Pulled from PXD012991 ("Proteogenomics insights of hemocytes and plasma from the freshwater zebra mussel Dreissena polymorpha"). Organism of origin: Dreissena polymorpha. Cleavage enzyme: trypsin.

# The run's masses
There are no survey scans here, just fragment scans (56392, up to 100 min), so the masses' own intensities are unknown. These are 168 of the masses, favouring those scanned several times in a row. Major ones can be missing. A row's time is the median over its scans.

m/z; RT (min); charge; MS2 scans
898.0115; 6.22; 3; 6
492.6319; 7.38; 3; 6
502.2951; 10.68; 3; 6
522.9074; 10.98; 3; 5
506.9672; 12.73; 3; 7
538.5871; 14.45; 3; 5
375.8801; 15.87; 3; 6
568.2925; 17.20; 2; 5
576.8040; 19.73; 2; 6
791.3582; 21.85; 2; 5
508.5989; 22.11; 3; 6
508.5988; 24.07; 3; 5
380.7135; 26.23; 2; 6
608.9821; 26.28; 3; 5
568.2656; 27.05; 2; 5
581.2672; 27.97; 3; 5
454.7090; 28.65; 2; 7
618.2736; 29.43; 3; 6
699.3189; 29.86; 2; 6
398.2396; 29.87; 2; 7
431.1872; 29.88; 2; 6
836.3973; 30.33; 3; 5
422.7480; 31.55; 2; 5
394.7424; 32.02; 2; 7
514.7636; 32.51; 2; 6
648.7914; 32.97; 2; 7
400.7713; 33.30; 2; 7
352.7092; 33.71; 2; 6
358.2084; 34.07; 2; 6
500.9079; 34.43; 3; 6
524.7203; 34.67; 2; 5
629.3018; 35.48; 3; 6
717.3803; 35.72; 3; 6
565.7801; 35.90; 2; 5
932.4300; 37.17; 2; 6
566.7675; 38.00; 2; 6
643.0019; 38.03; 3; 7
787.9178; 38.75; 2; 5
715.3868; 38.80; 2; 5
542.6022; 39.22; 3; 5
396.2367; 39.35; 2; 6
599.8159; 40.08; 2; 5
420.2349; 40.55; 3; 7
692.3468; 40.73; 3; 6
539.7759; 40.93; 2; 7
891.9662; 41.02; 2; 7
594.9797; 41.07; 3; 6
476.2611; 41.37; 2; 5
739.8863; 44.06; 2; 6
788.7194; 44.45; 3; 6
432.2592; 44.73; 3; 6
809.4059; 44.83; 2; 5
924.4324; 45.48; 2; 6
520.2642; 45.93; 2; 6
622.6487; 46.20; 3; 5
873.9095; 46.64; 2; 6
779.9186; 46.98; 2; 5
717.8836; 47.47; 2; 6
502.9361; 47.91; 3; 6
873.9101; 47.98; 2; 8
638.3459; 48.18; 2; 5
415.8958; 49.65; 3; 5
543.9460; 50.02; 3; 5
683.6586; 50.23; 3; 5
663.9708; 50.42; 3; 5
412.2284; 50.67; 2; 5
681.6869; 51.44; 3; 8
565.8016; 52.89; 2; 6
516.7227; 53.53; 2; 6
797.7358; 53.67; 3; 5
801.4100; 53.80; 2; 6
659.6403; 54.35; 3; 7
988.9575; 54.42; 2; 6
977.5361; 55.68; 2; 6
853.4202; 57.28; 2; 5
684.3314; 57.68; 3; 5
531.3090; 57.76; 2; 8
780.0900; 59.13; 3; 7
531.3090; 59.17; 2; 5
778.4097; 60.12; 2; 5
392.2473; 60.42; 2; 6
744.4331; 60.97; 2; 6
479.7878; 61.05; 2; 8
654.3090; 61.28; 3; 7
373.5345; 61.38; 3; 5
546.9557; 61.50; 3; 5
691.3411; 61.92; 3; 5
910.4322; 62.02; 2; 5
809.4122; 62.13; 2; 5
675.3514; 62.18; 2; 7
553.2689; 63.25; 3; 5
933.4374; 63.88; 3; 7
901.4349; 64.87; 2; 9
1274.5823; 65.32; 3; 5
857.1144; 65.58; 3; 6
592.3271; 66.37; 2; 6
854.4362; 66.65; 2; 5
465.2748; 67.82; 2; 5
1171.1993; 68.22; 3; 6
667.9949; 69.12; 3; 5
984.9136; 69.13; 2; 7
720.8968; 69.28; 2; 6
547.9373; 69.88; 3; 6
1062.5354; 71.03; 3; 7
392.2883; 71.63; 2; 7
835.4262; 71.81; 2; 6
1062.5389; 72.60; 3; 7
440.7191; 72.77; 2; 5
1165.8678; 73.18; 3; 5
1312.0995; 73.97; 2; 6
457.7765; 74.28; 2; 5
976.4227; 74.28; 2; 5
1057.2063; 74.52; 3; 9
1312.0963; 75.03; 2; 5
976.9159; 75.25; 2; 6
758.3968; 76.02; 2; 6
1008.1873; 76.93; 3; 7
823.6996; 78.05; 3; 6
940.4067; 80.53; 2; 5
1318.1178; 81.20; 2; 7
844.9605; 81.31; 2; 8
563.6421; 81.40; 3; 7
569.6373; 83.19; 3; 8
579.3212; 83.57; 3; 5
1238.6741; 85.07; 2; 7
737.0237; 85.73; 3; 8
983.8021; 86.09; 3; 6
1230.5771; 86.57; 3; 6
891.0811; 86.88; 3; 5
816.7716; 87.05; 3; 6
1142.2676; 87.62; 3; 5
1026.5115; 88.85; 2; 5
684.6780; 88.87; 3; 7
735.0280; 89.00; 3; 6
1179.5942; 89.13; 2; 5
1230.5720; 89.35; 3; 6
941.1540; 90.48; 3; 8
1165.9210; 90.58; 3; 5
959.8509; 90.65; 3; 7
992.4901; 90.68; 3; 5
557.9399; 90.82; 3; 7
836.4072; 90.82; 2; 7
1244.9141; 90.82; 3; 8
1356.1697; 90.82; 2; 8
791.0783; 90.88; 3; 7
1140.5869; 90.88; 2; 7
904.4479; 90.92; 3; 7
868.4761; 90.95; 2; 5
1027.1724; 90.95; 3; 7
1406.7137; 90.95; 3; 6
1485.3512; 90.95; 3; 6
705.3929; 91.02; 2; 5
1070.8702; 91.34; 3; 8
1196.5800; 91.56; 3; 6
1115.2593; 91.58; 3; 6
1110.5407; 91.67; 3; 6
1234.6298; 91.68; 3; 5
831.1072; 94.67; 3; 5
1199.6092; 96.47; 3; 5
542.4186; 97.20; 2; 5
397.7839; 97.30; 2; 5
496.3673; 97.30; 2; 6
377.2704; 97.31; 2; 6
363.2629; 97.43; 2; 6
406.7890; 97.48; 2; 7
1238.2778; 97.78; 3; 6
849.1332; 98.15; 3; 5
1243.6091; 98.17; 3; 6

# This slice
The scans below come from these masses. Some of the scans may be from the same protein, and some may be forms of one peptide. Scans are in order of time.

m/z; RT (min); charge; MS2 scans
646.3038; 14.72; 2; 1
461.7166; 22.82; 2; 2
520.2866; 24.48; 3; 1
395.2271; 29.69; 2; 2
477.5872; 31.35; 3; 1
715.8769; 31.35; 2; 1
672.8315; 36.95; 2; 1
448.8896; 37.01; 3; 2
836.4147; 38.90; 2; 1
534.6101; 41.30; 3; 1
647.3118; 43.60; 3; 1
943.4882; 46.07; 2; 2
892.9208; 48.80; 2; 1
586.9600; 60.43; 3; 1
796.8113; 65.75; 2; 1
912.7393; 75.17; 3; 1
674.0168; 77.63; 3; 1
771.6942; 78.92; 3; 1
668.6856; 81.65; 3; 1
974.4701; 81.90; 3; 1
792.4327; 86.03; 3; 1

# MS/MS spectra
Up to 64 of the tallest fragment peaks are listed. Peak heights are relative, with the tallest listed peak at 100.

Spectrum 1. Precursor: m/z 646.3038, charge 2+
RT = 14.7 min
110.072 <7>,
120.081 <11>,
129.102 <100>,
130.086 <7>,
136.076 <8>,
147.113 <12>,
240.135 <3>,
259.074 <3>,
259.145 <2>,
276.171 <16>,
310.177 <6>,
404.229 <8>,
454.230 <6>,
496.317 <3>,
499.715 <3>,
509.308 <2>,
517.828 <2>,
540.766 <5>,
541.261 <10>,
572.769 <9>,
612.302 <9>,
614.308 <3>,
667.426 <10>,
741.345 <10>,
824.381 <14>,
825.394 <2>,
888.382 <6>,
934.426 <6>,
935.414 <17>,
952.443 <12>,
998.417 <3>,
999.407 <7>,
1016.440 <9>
Proposed peptide: unassigned

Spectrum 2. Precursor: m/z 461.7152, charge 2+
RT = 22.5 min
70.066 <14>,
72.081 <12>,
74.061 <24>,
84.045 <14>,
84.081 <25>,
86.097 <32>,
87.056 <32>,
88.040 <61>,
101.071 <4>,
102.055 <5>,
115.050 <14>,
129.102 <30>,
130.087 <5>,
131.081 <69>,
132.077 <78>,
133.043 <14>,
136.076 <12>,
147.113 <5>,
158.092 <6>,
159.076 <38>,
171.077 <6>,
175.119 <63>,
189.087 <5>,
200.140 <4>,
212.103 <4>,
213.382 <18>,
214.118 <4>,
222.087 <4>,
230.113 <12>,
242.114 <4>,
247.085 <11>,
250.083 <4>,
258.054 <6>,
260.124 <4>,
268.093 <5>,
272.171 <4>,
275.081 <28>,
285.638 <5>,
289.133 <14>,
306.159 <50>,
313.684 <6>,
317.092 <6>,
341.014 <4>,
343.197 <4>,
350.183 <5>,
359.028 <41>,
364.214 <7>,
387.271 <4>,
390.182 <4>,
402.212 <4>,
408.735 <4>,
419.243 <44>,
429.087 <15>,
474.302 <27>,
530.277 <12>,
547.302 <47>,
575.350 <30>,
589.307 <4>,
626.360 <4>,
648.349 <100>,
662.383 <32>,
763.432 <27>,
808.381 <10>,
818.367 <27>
Proposed peptide: NC(+57.02)TQIMR [0.99]
Source protein: Xylose isomerase (DPMN_174955, A0A9D4E6C1)
Matched peaks: 175.12 y1, 306.16 y2, 419.24 y3, 547.30 y4, 648.35 y5, 808.38 y6, 275.08 b2, 158.09 y1-NH3, 289.13 y2-NH3, 402.21 y3-NH3, 530.28 y4-NH3, 258.05 b2-NH3, 87.06 a1, 247.09 a2, 343.20 TQI internal, 74.06 immonium T, 84.05 immonium Q-NH3, 86.10 immonium L/I, 101.07 immonium Q, 133.04 immonium C(cam)
Further peaks fit a co-eluting peptide: SATSTSIVR, charge 2, m/z 461.25; its peaks: 159.08 b2, 260.12 b3, 387.27 y3, 474.30 y4, 575.35 y5, 662.38 y6, 763.43 y7

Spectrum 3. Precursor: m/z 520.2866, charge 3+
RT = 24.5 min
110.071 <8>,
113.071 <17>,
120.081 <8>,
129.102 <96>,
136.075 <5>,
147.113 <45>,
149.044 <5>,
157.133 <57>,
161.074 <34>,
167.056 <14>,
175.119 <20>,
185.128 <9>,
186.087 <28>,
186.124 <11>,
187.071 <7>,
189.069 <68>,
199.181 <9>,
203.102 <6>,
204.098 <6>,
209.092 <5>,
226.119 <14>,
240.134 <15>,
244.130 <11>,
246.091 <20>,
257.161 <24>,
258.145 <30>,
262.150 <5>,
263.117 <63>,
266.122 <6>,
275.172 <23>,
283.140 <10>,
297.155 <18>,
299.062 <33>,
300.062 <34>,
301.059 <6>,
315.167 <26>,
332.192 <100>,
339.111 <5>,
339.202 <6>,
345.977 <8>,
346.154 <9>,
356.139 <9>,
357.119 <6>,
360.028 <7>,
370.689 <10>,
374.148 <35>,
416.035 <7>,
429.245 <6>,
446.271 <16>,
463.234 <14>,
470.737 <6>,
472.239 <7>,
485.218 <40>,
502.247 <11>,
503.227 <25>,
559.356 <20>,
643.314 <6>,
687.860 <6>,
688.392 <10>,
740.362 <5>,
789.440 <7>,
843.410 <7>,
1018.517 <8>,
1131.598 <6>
Proposed peptide: AIDKLDNTEINGKK [0.99]
Source protein: RRM domain-containing protein (DPMN_096810, A0A9D4L936)
Matched peaks: 147.11 y1, 446.27 y4, 559.36 y5, 688.39 y6, 789.44 y7, 1018.52 y9, 1131.60 y10, 687.86 y12²⁺, 185.13 b2, 129.10 y1-H2O, 429.25 y4-NH3, 157.13 a2

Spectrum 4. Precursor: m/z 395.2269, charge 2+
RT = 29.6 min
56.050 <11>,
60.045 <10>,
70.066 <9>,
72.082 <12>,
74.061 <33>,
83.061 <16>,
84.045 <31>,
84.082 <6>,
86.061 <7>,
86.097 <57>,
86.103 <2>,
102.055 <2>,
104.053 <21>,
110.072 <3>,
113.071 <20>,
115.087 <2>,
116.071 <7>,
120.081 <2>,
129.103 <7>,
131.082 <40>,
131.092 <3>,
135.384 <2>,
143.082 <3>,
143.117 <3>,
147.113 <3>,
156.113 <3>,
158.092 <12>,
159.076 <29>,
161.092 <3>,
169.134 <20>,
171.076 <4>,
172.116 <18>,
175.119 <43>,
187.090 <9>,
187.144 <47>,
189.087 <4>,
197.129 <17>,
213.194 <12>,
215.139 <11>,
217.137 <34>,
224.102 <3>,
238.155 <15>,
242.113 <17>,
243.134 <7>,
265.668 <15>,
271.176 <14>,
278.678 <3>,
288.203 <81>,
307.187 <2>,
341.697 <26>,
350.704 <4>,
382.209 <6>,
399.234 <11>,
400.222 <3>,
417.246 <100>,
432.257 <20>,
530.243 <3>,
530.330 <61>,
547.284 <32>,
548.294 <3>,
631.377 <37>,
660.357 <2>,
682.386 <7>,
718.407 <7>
Proposed peptide: ASTIEIR [0.99]
Source protein: FAD-dependent oxidoreductase 2 FAD-binding domain-containing protein (DPMN_021448, A0A9D4NM23)
Matched peaks: 175.12 y1, 288.20 y2, 417.25 y3, 530.33 y4, 265.67 y4²⁺, 631.38 y5, 718.41 y6, 159.08 b2, 158.09 y1-NH3, 271.18 y2-NH3, 399.23 y3-H2O, 400.22 y3-NH3, 307.19 y5-H2O²⁺, 350.70 y6-H2O²⁺, 242.11 b3-H2O, 131.08 a2, 161.09 ST-CO internal, 171.08 ST-H2O internal, 187.14 TI-CO internal, 189.09 ST internal, 197.13 TI-H2O internal, 215.14 TI internal, 243.13 IE internal, 60.05 immonium S, 74.06 immonium T, 84.05 immonium E-H2O, 86.10 immonium L/I, 102.06 immonium E

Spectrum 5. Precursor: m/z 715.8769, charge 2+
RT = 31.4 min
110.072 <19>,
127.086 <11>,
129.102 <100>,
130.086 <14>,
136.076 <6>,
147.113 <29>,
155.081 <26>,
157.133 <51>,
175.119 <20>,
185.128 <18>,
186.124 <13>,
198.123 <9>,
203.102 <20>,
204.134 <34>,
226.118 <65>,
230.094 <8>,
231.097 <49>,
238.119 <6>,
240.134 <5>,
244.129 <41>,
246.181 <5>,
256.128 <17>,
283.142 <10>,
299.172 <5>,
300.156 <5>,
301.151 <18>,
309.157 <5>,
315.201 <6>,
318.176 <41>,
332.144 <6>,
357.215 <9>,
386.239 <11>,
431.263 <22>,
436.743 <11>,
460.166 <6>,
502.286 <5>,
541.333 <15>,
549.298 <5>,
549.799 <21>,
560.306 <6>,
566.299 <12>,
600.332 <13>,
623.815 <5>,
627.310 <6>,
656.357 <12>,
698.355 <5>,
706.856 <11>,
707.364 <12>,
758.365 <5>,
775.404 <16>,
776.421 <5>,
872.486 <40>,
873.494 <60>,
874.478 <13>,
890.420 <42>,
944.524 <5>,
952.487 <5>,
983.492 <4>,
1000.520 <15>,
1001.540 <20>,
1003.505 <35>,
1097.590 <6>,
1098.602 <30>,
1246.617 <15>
Against scan 3, this peptide measures about 128.10 Da lighter. The peaks in common include scan 3's b2 and y1. Shifted by that mass: that scan's y4 to 318.18 (y3 here), y5 to 431.26 (y4 here), y6 to 560.31 (y5 here), y9 to 890.42 (y8 here), y10 to 1003.51 (y9 here).
Proposed peptide: AIDKLDNTEINGK [0.99]
Source protein: RRM domain-containing protein (DPMN_096810, A0A9D4L936)
Matched peaks: 147.11 y1, 204.13 y2, 318.18 y3, 431.26 y4, 560.31 y5, 775.40 y7, 890.42 y8, 1003.51 y9, 566.30 y10²⁺, 1246.62 y11, 623.82 y11²⁺, 185.13 b2, 300.16 b3, 541.33 b5, 656.36 b6, 129.10 y1-H2O, 130.09 y1-NH3, 186.12 y2-H2O, 301.15 y3-NH3, 758.37 y7-NH3, 157.13 a2, 707.36 parent-NH3²⁺, 357.22 IDK internal, 460.17 DNTE internal

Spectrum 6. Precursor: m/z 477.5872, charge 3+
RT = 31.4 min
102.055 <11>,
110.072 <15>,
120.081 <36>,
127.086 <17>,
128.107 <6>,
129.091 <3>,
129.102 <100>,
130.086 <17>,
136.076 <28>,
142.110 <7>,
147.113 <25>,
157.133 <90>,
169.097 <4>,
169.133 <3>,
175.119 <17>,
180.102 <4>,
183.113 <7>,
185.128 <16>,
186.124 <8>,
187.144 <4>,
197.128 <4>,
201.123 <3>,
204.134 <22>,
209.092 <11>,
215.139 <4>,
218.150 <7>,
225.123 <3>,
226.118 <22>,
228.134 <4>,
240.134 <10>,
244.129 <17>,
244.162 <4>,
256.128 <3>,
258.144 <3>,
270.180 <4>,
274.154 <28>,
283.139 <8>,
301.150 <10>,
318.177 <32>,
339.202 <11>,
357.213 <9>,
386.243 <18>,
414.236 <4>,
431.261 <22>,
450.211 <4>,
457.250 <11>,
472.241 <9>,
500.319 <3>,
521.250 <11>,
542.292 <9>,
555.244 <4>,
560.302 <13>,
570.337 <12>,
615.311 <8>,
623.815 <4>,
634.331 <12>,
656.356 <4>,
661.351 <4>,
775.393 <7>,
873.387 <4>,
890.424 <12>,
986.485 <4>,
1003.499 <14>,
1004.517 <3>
Same neutral mass as scan 5, in a different charge state and at about the same time. The peaks in common include that scan's y2, y3, y4, y5, y7, y8, y9 and y11²⁺.
Proposed peptide: AIDKLDNTEINGK [0.99]
Source protein: RRM domain-containing protein (DPMN_096810, A0A9D4L936)
Matched peaks: 147.11 y1, 204.13 y2, 318.18 y3, 431.26 y4, 560.30 y5, 661.35 y6, 775.39 y7, 890.42 y8, 1003.50 y9, 623.82 y11²⁺, 185.13 b2, 656.36 b6, 129.10 y1-H2O, 130.09 y1-NH3, 186.12 y2-H2O, 301.15 y3-NH3, 414.24 y4-NH3, 542.29 y5-H2O, 873.39 y8-NH3, 986.49 y9-NH3, 157.13 a2, 357.21 IDK internal, 472.24 DKLD internal, 102.06 immonium E

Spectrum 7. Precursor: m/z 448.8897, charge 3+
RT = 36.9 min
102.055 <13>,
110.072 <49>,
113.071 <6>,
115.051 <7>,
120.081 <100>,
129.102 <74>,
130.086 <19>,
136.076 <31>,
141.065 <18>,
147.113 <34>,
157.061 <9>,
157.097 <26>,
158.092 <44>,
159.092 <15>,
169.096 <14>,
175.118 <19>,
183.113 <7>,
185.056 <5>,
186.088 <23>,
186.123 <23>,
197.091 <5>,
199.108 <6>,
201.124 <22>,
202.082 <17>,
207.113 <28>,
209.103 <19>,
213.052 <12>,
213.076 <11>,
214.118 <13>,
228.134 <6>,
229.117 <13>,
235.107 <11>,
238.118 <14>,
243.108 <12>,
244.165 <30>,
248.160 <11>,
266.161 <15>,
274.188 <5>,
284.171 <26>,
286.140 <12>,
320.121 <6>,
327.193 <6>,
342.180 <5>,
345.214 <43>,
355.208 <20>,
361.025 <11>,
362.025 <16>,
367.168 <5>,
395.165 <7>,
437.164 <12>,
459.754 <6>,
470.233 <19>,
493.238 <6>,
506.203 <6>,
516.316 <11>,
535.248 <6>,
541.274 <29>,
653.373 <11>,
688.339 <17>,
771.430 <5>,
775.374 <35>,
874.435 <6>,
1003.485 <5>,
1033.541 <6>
Proposed peptide: NAGVEVSFADAHK [0.99]
Source protein: RRM domain-containing protein (DPMN_096810, A0A9D4L936)
Matched peaks: 147.11 y1, 284.17 y2, 355.21 y3, 470.23 y4, 541.27 y5, 688.34 y6, 775.37 y7, 874.44 y8, 1003.49 y9, 186.09 b2, 243.11 b3, 342.18 b4, 129.10 y1-H2O, 130.09 y1-NH3, 266.16 y2-H2O, 493.24 y9-H2O²⁺, 158.09 a2, 157.10 GV internal, 201.12 VE-CO internal, 207.11 SF-CO internal, 209.10 AH internal, 228.13 AGV internal, 229.12 VE internal, 235.11 SF internal, 286.14 GVE internal, 395.17 ADAH internal, 102.06 immonium E, 110.07 immonium H, 120.08 immonium F

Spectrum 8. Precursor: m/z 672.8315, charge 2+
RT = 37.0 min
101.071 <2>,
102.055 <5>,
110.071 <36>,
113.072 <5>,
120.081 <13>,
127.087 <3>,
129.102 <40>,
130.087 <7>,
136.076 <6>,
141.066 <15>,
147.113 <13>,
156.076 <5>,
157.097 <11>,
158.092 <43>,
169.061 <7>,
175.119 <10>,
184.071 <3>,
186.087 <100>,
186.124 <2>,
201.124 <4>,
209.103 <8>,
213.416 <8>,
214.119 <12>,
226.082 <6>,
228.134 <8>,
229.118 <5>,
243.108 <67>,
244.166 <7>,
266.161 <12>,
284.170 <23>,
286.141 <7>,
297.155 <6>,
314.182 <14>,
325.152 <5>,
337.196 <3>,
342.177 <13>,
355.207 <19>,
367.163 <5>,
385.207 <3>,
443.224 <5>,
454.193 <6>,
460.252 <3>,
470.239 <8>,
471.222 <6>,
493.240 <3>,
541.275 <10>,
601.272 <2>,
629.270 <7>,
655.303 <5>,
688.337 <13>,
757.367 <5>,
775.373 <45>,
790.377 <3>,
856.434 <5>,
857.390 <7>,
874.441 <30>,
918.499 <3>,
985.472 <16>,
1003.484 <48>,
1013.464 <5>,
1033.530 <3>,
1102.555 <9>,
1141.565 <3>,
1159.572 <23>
The same neutral mass as scan 7, in a different charge state and at about the same time. Shared peaks include that scan's y2, y3, y4, y5, y6, y7, y8 and y9.
Proposed peptide: NAGVEVSFADAHK [0.99]
Source protein: RRM domain-containing protein (DPMN_096810, A0A9D4L936)
Matched peaks: 147.11 y1, 284.17 y2, 355.21 y3, 470.24 y4, 541.28 y5, 688.34 y6, 775.37 y7, 874.44 y8, 1003.48 y9, 1102.56 y10, 1159.57 y11, 186.09 b2, 243.11 b3, 342.18 b4, 471.22 b5, 129.10 y1-H2O, 130.09 y1-NH3, 266.16 y2-H2O, 337.20 y3-H2O, 757.37 y7-H2O, 856.43 y8-H2O, 985.47 y9-H2O, 493.24 y9-H2O²⁺, 1141.57 y11-H2O, 169.06 b2-NH3, 226.08 b3-NH3, 325.15 b4-NH3, 454.19 b5-NH3, 158.09 a2, 314.18 a4, 443.22 a5, 157.10 GV internal, 201.12 VE-CO internal, 209.10 AH internal, 228.13 AGV internal, 229.12 VE internal, 286.14 GVE internal, 385.21 GVEV internal, 102.06 immonium E, 110.07 immonium H, 120.08 immonium F

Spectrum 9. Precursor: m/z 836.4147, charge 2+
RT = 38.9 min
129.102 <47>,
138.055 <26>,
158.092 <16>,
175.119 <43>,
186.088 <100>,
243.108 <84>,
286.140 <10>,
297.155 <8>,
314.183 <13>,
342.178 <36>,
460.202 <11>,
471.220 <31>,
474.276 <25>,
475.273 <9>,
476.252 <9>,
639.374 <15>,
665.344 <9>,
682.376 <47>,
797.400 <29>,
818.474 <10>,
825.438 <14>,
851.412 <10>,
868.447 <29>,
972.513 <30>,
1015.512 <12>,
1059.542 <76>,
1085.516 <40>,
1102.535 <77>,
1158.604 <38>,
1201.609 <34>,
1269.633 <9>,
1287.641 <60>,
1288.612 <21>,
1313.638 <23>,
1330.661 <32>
Compared with scan 8, the neutral mass is about 327.17 Da heavier. Shared peaks include scan 8's b2, b3, b4 and b5. Moved by the same mass: that scan's y1 to 474.28 (y3 here), y3 to 682.38 (y5 here), y4 to 797.40 (y6 here), y5 to 868.45 (y7 here), y6 to 1015.51 (y8 here).
Proposed peptide: NAGVEVSFADAHK(+43.01)QR [0.90]
Source protein: RRM domain-containing protein (DPMN_096810, A0A9D4L936)
Matched peaks: 175.12 y1, 474.28 y3, 682.38 y5, 797.40 y6, 868.45 y7, 1015.51 y8, 1102.54 y9, 1201.61 y10, 1330.66 y11, 186.09 b2, 243.11 b3, 342.18 b4, 471.22 b5, 665.34 y5-NH3, 851.41 y7-NH3, 1085.52 y9-NH3, 1313.64 y11-NH3, 158.09 a2, 314.18 a4, 286.14 GVE internal

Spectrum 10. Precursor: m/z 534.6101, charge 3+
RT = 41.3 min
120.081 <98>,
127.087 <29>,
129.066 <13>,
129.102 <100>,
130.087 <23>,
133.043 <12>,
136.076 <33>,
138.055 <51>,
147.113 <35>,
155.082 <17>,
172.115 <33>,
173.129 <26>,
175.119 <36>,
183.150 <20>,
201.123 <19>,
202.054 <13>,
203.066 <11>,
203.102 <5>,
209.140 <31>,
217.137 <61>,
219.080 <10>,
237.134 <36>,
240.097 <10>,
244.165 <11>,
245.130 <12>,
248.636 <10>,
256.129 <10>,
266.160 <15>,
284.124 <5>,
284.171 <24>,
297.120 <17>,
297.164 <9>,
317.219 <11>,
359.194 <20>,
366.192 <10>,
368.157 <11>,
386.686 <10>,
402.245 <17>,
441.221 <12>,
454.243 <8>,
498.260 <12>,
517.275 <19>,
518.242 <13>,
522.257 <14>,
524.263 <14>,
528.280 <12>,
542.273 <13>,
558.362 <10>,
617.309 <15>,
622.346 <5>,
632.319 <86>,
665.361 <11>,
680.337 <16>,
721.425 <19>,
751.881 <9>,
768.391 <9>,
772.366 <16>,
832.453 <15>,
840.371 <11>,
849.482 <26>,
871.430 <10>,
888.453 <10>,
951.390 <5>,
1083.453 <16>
Proposed peptide: GKLDNPM(+15.99)VVPIC(+57.02)SR [0.90]
Source protein: Valine--tRNA ligase (DPMN_092184, A0A9D4R1F4)
Matched peaks: 175.12 y1, 632.32 y5, 366.19 y6²⁺, 528.28 b5, 772.37 b7, 386.69 b7²⁺, 871.43 b8, 518.24 y4-NH3, 256.13 b5-NH3²⁺, 133.04 immonium C(cam)

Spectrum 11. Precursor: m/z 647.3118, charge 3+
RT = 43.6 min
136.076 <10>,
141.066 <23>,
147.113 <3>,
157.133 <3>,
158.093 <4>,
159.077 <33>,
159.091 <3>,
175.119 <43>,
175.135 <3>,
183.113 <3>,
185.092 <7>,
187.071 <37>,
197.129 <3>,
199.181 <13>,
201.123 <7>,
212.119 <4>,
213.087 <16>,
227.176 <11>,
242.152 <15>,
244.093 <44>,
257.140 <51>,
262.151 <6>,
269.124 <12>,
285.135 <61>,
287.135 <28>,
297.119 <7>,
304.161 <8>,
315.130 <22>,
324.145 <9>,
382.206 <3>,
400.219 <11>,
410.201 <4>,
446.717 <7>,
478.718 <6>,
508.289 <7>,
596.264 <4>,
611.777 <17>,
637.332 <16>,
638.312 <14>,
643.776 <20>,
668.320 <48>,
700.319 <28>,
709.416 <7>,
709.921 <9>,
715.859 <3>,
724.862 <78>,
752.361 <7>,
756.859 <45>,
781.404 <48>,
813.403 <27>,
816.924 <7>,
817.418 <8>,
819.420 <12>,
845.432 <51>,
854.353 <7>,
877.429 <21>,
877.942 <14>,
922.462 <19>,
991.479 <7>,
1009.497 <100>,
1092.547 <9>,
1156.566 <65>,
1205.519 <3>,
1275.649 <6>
Proposed peptide: GEGAILLNSEGERYM(+15.99)ER [0.99]
Source protein: FAD-dependent oxidoreductase 2 FAD-binding domain-containing protein (DPMN_021448, A0A9D4NM23)
Matched peaks: 175.12 y1, 304.16 y2, 478.72 y7²⁺, 643.78 y10²⁺, 700.32 y11²⁺, 756.86 y12²⁺, 813.40 y13²⁺, 877.43 y15²⁺, 187.07 b2, 244.09 b3, 315.13 b4, 158.09 y1-NH3, 287.14 y2-NH3, 446.72 y7-CH4SO²⁺, 611.78 y10-CH4SO²⁺, 668.32 y11-CH4SO²⁺, 724.86 y12-CH4SO²⁺, 781.40 y13-CH4SO²⁺, 845.43 y15-CH4SO²⁺, 297.12 b4-H2O, 410.20 b5-H2O, 159.08 a2, 242.15 GAI internal, 136.08 immonium Y

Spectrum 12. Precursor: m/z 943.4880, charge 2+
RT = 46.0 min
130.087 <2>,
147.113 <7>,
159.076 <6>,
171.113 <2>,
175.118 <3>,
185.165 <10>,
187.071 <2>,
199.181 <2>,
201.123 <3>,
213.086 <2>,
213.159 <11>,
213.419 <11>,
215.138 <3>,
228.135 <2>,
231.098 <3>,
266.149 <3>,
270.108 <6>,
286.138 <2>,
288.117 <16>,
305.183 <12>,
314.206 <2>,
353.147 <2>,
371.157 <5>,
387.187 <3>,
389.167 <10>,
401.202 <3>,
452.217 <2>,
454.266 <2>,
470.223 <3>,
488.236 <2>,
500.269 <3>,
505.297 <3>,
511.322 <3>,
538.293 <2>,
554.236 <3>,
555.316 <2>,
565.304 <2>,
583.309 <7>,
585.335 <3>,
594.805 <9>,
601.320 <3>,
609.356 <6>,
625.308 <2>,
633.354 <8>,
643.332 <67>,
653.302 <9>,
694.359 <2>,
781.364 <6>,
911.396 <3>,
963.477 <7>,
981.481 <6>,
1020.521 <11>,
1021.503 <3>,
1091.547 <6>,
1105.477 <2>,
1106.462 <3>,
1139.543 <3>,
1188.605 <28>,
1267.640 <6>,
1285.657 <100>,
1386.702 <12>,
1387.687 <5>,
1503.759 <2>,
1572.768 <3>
Proposed peptide: VLTGETPPAGC(+57.02)AVQTVSAK [0.99]
Source protein: Valine--tRNA ligase (DPMN_092184, A0A9D4R1F4)
Matched peaks: 147.11 y1, 305.18 y3, 505.30 y5, 633.35 y6, 963.48 y9, 1020.52 y10, 1091.55 y11, 1188.61 y12, 594.81 y12²⁺, 1285.66 y13, 643.33 y13²⁺, 1386.70 y14, 1572.77 y16, 213.16 b2, 314.21 b3, 500.27 b5, 601.32 b6, 130.09 y1-NH3, 201.12 y2-NH3, 1267.64 y13-H2O, 583.31 b6-H2O, 185.17 a2, 159.08 TG internal, 171.11 AV internal, 187.07 GE internal, 213.09 ET-H2O internal, 215.14 LT internal, 228.14 VQ internal, 231.10 ET internal, 266.15 PPA internal, 270.11 TGE-H2O internal, 288.12 TGE internal, 389.17 TGET internal, 401.20 LTGE internal, 554.24 PPAGC(+57.02)A internal

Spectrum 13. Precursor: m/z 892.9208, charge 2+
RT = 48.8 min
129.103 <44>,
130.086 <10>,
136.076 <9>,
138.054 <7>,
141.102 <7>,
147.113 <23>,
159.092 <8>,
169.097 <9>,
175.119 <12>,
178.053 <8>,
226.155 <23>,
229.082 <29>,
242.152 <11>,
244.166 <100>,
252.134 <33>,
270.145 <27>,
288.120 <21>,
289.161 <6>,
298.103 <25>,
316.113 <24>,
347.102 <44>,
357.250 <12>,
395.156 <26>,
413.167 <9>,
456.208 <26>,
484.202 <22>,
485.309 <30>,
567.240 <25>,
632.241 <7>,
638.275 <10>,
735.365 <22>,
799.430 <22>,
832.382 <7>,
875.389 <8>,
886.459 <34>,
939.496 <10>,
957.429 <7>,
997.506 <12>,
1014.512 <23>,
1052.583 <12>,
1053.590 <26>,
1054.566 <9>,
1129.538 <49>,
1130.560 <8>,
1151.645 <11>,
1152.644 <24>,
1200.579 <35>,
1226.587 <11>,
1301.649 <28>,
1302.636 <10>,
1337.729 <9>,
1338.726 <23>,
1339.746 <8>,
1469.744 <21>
Proposed peptide: (+42.01)-ADSPATADQSGAGEGALPK [0.99]
Source protein: Valine--tRNA ligase (DPMN_092184, A0A9D4R1F4)
Matched peaks: 147.11 y1, 244.17 y2, 357.25 y3, 485.31 y5, 799.43 y9, 886.46 y10, 1014.51 y11, 1129.54 y12, 1200.58 y13, 735.37 y16²⁺, 229.08 b2, 316.11 b3, 413.17 b4, 484.20 b5, 129.10 y1-H2O, 130.09 y1-NH3, 226.16 y2-H2O, 997.51 y11-NH3, 298.10 b3-H2O, 395.16 b4-H2O, 567.24 b6-H2O, 638.28 b7-H2O, 288.12 a3, 456.21 a5, 141.10 PA-CO internal, 169.10 PA internal, 242.15 GAL internal, 252.13 PAT-H2O internal, 270.15 PAT internal

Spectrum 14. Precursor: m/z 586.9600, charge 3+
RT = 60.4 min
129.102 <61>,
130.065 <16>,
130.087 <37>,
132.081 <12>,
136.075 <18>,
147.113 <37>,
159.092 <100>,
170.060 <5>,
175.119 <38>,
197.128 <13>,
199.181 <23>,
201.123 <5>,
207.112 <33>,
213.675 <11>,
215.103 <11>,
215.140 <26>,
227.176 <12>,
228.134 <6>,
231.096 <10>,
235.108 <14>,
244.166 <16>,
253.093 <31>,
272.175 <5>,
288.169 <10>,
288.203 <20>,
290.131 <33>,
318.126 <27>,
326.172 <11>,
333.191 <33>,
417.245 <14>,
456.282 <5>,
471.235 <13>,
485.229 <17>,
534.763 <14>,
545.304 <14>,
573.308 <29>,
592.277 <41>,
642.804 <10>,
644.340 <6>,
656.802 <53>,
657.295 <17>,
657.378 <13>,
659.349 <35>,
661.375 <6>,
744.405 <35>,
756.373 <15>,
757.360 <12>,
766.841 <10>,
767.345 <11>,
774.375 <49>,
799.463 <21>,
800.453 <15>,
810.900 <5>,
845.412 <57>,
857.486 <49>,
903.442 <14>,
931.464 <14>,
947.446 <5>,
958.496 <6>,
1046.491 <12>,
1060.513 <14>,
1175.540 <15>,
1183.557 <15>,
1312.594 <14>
Proposed peptide: HDLGRENFVDEIWK at M+1 [0.99]
Source protein: Valine--tRNA ligase (DPMN_092184, A0A9D4R1F4)
Matched peaks: 147.11 y1, 333.19 y2, 810.90 y13²⁺, 253.09 b2, 485.23 b8²⁺, 534.76 b9²⁺, 1183.56 b10, 592.28 b10²⁺, 1312.59 b11, 656.80 b11²⁺, 129.10 y1-H2O, 130.09 y1-NH3, 159.09 immonium W

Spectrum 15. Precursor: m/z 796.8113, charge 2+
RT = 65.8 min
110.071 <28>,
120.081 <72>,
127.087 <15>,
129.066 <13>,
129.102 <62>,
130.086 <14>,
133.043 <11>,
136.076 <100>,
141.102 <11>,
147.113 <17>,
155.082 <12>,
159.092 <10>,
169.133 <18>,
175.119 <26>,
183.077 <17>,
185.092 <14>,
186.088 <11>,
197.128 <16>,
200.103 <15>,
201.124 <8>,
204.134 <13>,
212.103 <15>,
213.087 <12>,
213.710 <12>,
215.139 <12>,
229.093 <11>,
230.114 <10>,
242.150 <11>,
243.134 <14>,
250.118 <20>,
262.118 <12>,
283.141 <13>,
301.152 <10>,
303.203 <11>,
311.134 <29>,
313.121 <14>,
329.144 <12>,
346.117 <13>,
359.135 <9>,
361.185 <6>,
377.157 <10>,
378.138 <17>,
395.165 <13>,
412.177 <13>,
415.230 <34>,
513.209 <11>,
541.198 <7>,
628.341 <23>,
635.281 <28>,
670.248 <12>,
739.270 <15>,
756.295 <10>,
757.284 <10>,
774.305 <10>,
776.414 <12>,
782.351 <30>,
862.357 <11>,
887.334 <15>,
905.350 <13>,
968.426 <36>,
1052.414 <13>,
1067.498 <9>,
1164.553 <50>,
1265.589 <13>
Proposed peptide: QEHYESMFNNYM [0.90]
Source protein: Xylose isomerase (DPMN_174955, A0A9D4E6C1)
Matched peaks: 313.12 y2, 541.20 y4, 395.17 b3, 774.31 b6, 905.35 b7, 1052.41 b8, 377.16 b3-H2O, 378.14 b3-NH3, 670.25 b5-NH3, 756.30 b6-H2O, 757.28 b6-NH3, 887.33 b7-H2O, 230.11 a2, 110.07 immonium H, 120.08 immonium F, 136.08 immonium Y

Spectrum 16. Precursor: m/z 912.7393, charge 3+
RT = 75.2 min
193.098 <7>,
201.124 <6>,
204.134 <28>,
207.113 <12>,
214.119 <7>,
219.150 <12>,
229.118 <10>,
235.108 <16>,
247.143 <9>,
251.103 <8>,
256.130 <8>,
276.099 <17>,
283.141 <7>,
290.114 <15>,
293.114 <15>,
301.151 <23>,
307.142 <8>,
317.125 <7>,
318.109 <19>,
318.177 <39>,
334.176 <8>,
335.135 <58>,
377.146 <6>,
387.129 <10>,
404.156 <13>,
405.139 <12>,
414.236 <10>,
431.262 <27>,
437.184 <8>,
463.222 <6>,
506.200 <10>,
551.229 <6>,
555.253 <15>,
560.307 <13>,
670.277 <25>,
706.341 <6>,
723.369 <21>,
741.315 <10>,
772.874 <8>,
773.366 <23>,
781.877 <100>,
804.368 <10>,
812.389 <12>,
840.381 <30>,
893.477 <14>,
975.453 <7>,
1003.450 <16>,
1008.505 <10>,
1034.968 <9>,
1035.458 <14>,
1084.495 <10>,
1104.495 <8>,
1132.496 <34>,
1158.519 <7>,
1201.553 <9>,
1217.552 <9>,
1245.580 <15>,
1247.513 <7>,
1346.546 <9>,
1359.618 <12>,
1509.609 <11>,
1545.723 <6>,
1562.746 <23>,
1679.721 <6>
Proposed peptide: NGYSFVEFDDPRDADDAVYELNGK [0.90]
Source protein: RRM domain-containing protein (DPMN_096810, A0A9D4L936)
Matched peaks: 204.13 y2, 318.18 y3, 431.26 y4, 560.31 y5, 723.37 y6, 893.48 y8, 1008.51 y9, 1562.75 y14, 781.88 y14²⁺, 1034.97 y18²⁺, 1084.50 y19²⁺, 1201.55 y21²⁺, 335.14 b3, 301.15 y3-NH3, 414.24 y4-NH3, 706.34 y6-NH3, 1545.72 y14-NH3, 772.87 y14-H2O²⁺, 773.37 y14-NH3²⁺, 317.13 b3-H2O, 318.11 b3-NH3, 404.16 b4-H2O, 405.14 b4-NH3, 551.23 b5-H2O, 307.14 a3, 201.12 VE-CO internal, 207.11 SF-CO internal, 219.15 FV-CO internal, 229.12 VE internal, 235.11 SF internal, 247.14 FV internal, 251.10 YS internal, 293.11 YE internal, 334.18 SFV internal, 463.22 SFVE internal, 555.25 PRDAD internal, 670.28 PRDADD internal

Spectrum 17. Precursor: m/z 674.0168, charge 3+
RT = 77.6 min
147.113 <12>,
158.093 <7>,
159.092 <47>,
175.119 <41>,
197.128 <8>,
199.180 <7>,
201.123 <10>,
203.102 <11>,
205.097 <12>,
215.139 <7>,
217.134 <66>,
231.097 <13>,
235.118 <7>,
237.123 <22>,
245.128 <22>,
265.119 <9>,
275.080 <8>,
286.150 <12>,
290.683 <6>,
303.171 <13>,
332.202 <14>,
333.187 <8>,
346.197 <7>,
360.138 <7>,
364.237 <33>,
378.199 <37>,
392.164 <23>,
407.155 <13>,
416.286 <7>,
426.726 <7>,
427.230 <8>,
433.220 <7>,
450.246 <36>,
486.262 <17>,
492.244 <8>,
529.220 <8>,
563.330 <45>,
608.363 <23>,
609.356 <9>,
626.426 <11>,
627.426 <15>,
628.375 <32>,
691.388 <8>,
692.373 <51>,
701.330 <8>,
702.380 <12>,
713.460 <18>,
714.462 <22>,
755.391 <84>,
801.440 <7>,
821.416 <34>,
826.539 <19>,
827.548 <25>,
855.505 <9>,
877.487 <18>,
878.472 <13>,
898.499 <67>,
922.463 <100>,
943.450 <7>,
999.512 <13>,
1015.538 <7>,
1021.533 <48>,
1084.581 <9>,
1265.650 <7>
Proposed peptide: LLHPFM(+15.99)PFVTEELFQR [0.99]
Source protein: Valine--tRNA ligase (DPMN_092184, A0A9D4R1F4)
Matched peaks: 175.12 y1, 450.25 y3, 563.33 y4, 692.37 y5, 821.42 y6, 922.46 y7, 1021.53 y8, 1265.65 y10, 364.24 b3, 755.39 b6, 378.20 b6²⁺, 426.73 b7²⁺, 999.51 b8, 158.09 y1-NH3, 286.15 y2-NH3, 433.22 y3-NH3, 691.39 b6-CH4SO, 199.18 a2, 201.12 VT internal, 203.10 TE-CO internal, 217.13 PF-CO internal, 231.10 TE internal, 235.12 HP internal, 245.13 PF internal, 360.14 TEE internal, 392.16 PFM(+15.99) internal, 529.22 HPFM(+15.99) internal

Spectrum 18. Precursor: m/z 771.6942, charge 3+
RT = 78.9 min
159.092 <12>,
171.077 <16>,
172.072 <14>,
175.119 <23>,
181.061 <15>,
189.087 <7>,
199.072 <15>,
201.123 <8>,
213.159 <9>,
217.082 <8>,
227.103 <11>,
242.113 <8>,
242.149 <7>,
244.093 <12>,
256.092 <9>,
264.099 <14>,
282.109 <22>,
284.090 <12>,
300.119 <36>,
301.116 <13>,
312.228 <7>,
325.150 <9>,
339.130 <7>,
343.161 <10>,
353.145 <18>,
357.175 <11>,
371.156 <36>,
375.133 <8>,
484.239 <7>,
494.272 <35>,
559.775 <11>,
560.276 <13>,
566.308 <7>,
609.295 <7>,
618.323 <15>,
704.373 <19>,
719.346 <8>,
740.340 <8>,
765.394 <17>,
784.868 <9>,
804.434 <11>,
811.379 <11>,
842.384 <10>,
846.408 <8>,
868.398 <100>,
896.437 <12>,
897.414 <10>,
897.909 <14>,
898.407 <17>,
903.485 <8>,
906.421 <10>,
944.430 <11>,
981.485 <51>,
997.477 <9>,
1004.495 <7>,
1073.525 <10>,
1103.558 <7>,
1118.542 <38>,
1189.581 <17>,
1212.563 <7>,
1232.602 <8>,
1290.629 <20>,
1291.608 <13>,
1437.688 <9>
Proposed peptide: ESTALQDMFTAHIGAMDTFAR [0.99]
Source protein: Xylose isomerase (DPMN_174955, A0A9D4E6C1)
Matched peaks: 175.12 y1, 494.27 y4, 609.30 y5, 740.34 y6, 811.38 y7, 868.40 y8, 981.49 y9, 1118.54 y10, 559.78 y10²⁺, 1189.58 y11, 1290.63 y12, 1437.69 y13, 719.35 y13²⁺, 784.87 y14²⁺, 842.38 y15²⁺, 906.42 y16²⁺, 217.08 b2, 897.41 y16-H2O²⁺, 897.91 y16-NH3²⁺, 199.07 b2-H2O, 300.12 b3-H2O, 371.16 b4-H2O, 484.24 b5-H2O, 189.09 a2, 242.15 LQ internal, 244.09 QD internal, 357.18 LQD internal, 375.13 QDM internal, 560.28 y10²⁺+i, 898.41 y16-NH3²⁺+i
Further peaks fit a co-eluting peptide: KDLYANVVLSGGTTMFSGIADR, charge 3, m/z 772.40; its peaks: 618.32 y6, 765.39 y7, 997.48 y9, 1212.56 y12

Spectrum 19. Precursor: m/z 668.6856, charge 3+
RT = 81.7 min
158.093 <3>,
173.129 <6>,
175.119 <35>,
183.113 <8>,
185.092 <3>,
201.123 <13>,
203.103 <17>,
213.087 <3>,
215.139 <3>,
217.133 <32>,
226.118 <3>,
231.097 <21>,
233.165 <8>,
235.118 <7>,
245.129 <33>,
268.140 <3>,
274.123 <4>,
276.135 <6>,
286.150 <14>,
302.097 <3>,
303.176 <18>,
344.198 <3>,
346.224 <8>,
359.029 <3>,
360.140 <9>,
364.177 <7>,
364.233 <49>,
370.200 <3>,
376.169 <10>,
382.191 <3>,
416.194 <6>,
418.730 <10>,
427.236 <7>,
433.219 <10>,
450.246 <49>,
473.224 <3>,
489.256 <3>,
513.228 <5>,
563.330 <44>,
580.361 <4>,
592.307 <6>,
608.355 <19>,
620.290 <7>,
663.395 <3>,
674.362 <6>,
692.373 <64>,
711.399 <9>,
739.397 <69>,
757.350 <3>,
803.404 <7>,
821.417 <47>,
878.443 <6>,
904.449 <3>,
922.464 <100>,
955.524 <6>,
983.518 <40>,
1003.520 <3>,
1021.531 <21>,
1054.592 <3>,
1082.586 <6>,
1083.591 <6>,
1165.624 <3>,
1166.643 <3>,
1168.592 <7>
Against scan 17, the neutral mass is about 15.99 Da lighter. The peaks in common include scan 17's b3, y1, y3, y4, y5, y6, y7 and y8. Shifted by that mass, divided by the ion's charge: that scan's b6 to 739.40, b6²⁺ to 370.20, b7²⁺ to 418.73, b8 to 983.52.
Proposed peptide: LLHPFMPFVTEELFQR [0.99]
Source protein: Valine--tRNA ligase (DPMN_092184, A0A9D4R1F4)
Matched peaks: 175.12 y1, 303.18 y2, 450.25 y3, 563.33 y4, 692.37 y5, 821.42 y6, 922.46 y7, 1021.53 y8, 1168.59 y9, 364.23 b3, 608.36 b5, 739.40 b6, 370.20 b6²⁺, 418.73 b7²⁺, 983.52 b8, 1082.59 b9, 158.09 y1-NH3, 286.15 y2-NH3, 433.22 y3-NH3, 674.36 y5-H2O, 803.40 y6-H2O, 904.45 y7-H2O, 1003.52 y8-H2O, 346.22 b3-H2O, 1165.62 b10-H2O, 580.36 a5, 711.40 a6, 955.52 a8, 1054.59 a9, 173.13 VT-CO internal, 183.11 VT-H2O internal, 201.12 VT internal, 203.10 TE-CO internal, 213.09 TE-H2O internal, 217.13 PF-CO internal, 231.10 TE internal, 235.12 HP internal, 245.13 PF internal, 276.14 FQ internal, 344.20 PFV internal, 360.14 TEE internal, 376.17 PFM internal, 473.22 PFMP internal, 513.23 HPFM internal, 620.29 PFMPF internal, 1083.59 b9+i

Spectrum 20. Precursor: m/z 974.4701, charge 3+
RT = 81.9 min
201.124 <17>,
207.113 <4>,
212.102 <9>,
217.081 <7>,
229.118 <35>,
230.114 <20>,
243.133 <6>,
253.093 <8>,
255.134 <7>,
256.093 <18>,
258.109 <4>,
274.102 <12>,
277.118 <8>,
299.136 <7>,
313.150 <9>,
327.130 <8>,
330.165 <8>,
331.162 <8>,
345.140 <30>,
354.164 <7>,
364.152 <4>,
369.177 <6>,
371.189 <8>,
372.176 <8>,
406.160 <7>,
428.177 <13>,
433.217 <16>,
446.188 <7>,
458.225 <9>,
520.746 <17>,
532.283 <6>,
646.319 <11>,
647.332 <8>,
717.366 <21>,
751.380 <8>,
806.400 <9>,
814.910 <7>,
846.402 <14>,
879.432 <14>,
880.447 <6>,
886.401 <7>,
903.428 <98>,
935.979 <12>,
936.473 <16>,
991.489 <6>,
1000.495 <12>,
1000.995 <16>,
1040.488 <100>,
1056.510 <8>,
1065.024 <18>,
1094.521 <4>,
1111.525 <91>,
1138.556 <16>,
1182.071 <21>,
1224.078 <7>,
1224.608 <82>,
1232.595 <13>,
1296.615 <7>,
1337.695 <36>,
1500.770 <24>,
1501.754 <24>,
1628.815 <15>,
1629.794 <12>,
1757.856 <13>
Proposed peptide: IDTGATSFEELEQYILAHGEANVNSGR [0.99]
Source protein: Xylose isomerase (DPMN_174955, A0A9D4E6C1)
Matched peaks: 433.22 y4, 532.28 y5, 646.32 y6, 717.37 y7, 846.40 y8, 903.43 y9, 1040.49 y10, 520.75 y10²⁺, 1111.53 y11, 1224.61 y12, 1337.70 y13, 1500.77 y14, 1628.82 y15, 814.91 y15²⁺, 1757.86 y16, 879.43 y16²⁺, 935.98 y17²⁺, 1000.50 y18²⁺, 1065.02 y19²⁺, 1182.07 y21²⁺, 1232.60 y22²⁺, 1296.62 y24²⁺, 229.12 b2, 330.17 b3, 458.23 b5, 886.40 y9-NH3, 806.40 y15-NH3²⁺, 991.49 y18-H2O²⁺, 1056.51 y19-NH3²⁺, 1224.08 y22-NH3²⁺, 369.18 b4-H2O, 1001.00 b18-H2O²⁺, 1094.52 b20-NH3²⁺, 201.12 a2, 212.10 TGA-H2O internal, 217.08 DT internal, 230.11 TGA internal, 243.13 EL internal, 256.09 DTG-H2O internal, 258.11 EQ internal, 274.10 DTG internal, 277.12 FE internal, 331.16 TGAT internal, 345.14 DTGA internal, 354.16 EEL-H2O internal, 364.15 SFE internal, 372.18 EEL internal, 406.16 FEE internal, 936.47 y17²⁺+i

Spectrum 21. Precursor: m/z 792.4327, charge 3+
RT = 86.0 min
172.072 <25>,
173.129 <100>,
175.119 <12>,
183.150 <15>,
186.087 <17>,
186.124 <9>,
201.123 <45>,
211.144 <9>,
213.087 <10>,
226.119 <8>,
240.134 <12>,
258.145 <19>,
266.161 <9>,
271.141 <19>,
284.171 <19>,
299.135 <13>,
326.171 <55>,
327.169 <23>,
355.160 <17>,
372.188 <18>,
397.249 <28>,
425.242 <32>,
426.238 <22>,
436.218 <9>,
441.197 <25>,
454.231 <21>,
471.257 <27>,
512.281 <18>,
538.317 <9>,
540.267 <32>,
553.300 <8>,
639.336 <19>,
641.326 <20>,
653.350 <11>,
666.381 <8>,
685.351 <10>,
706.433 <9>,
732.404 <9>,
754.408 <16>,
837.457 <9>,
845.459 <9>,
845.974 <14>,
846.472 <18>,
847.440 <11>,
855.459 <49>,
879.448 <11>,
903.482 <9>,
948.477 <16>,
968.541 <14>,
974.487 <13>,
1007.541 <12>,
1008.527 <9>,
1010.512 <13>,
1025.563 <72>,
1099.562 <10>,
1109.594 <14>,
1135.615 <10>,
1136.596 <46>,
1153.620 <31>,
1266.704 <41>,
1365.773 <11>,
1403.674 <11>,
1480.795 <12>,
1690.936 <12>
Proposed peptide: SLGNVVDPLDVIQGITLEDLHK [0.99]
Source protein: Valine--tRNA ligase (DPMN_092184, A0A9D4R1F4)
Matched peaks: 284.17 y2, 512.28 y4, 641.33 y5, 754.41 y6, 855.46 y7, 968.54 y8, 1025.56 y9, 1153.62 y10, 1266.70 y11, 1365.77 y12, 1480.80 y13, 1690.94 y15, 845.97 y15²⁺, 903.48 y16²⁺, 201.12 b2, 258.15 b3, 372.19 b4, 471.26 b5, 685.35 b7, 1010.51 b10, 1109.59 b11, 266.16 y2-H2O, 1007.54 y9-H2O, 1008.53 y9-NH3, 1135.62 y10-H2O, 1136.60 y10-NH3, 240.13 b3-H2O, 355.16 b4-NH3, 454.23 b5-NH3, 553.30 b6-NH3, 173.13 a2, 172.07 GN internal, 183.15 PL-CO internal, 186.09 QG internal, 211.14 PL internal, 213.09 DP internal, 271.14 GNV internal, 326.17 DPL internal, 425.24 VDPL internal, 441.20 DPLD internal, 666.38 PLDVIQ internal, 846.47 y15²⁺+i

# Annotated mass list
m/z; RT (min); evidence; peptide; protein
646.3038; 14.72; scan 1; unknown; -
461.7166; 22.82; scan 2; NC(+57.02)TQIMR; Xylose isomerase (A0A9D4E6C1)
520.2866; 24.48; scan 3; AIDKLDNTEINGKK; RRM domain-containing protein (A0A9D4L936)
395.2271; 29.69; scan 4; ASTIEIR; FAD-dependent oxidoreductase 2 FAD-binding domain-containing protein (A0A9D4NM23)
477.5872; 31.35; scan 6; AIDKLDNTEINGK; RRM domain-containing protein (A0A9D4L936)
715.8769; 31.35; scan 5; AIDKLDNTEINGK; RRM domain-containing protein (A0A9D4L936)
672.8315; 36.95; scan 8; NAGVEVSFADAHK; RRM domain-containing protein (A0A9D4L936)
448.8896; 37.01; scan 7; NAGVEVSFADAHK; RRM domain-containing protein (A0A9D4L936)
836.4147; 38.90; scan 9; NAGVEVSFADAHK(+43.01)QR; RRM domain-containing protein (A0A9D4L936)
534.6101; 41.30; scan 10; GKLDNPM(+15.99)VVPIC(+57.02)SR; Valine--tRNA ligase (A0A9D4R1F4)
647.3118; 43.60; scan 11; GEGAILLNSEGERYM(+15.99)ER; FAD-dependent oxidoreductase 2 FAD-binding domain-containing protein (A0A9D4NM23)
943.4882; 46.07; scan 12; VLTGETPPAGC(+57.02)AVQTVSAK; Valine--tRNA ligase (A0A9D4R1F4)
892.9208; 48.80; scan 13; (+42.01)-ADSPATADQSGAGEGALPK; Valine--tRNA ligase (A0A9D4R1F4)
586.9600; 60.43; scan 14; HDLGRENFVDEIWK at M+1; Valine--tRNA ligase (A0A9D4R1F4)
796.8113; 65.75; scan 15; QEHYESMFNNYM; Xylose isomerase (A0A9D4E6C1)
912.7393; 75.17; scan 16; NGYSFVEFDDPRDADDAVYELNGK; RRM domain-containing protein (A0A9D4L936)
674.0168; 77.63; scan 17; LLHPFM(+15.99)PFVTEELFQR; Valine--tRNA ligase (A0A9D4R1F4)
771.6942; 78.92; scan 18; ESTALQDMFTAHIGAMDTFAR; Xylose isomerase (A0A9D4E6C1)
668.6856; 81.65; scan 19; LLHPFMPFVTEELFQR; Valine--tRNA ligase (A0A9D4R1F4)
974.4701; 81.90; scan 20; IDTGATSFEELEQYILAHGEANVNSGR; Xylose isomerase (A0A9D4E6C1)
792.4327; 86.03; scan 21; SLGNVVDPLDVIQGITLEDLHK; Valine--tRNA ligase (A0A9D4R1F4)

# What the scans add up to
- Scans 2, 15, 18 and 20: 4 peptides of Xylose isomerase (DPMN_174955, A0A9D4E6C1). These scans cover residues 83-89, 111-131 and 164-202 of its 202 residues.
- Scans 3, 5, 6, 7, 8, 9 and 16: 5 peptides of RRM domain-containing protein (DPMN_096810, A0A9D4L936). These scans cover residues 38-61, 164-178 and 195-208 of its 268 residues.
- Scans 4 and 11: 2 peptides of FAD-dependent oxidoreductase 2 FAD-binding domain-containing protein (DPMN_021448, A0A9D4NM23). These scans cover residues 55-71 and 88-94 of its 97 residues.
- Scans 10, 12, 13, 14, 17, 19 and 21: 6 peptides of Valine--tRNA ligase (DPMN_092184, A0A9D4R1F4). These scans cover residues 2-20, 202-215, 447-460, 661-682, 854-869 and 961-979 of its 1059 residues.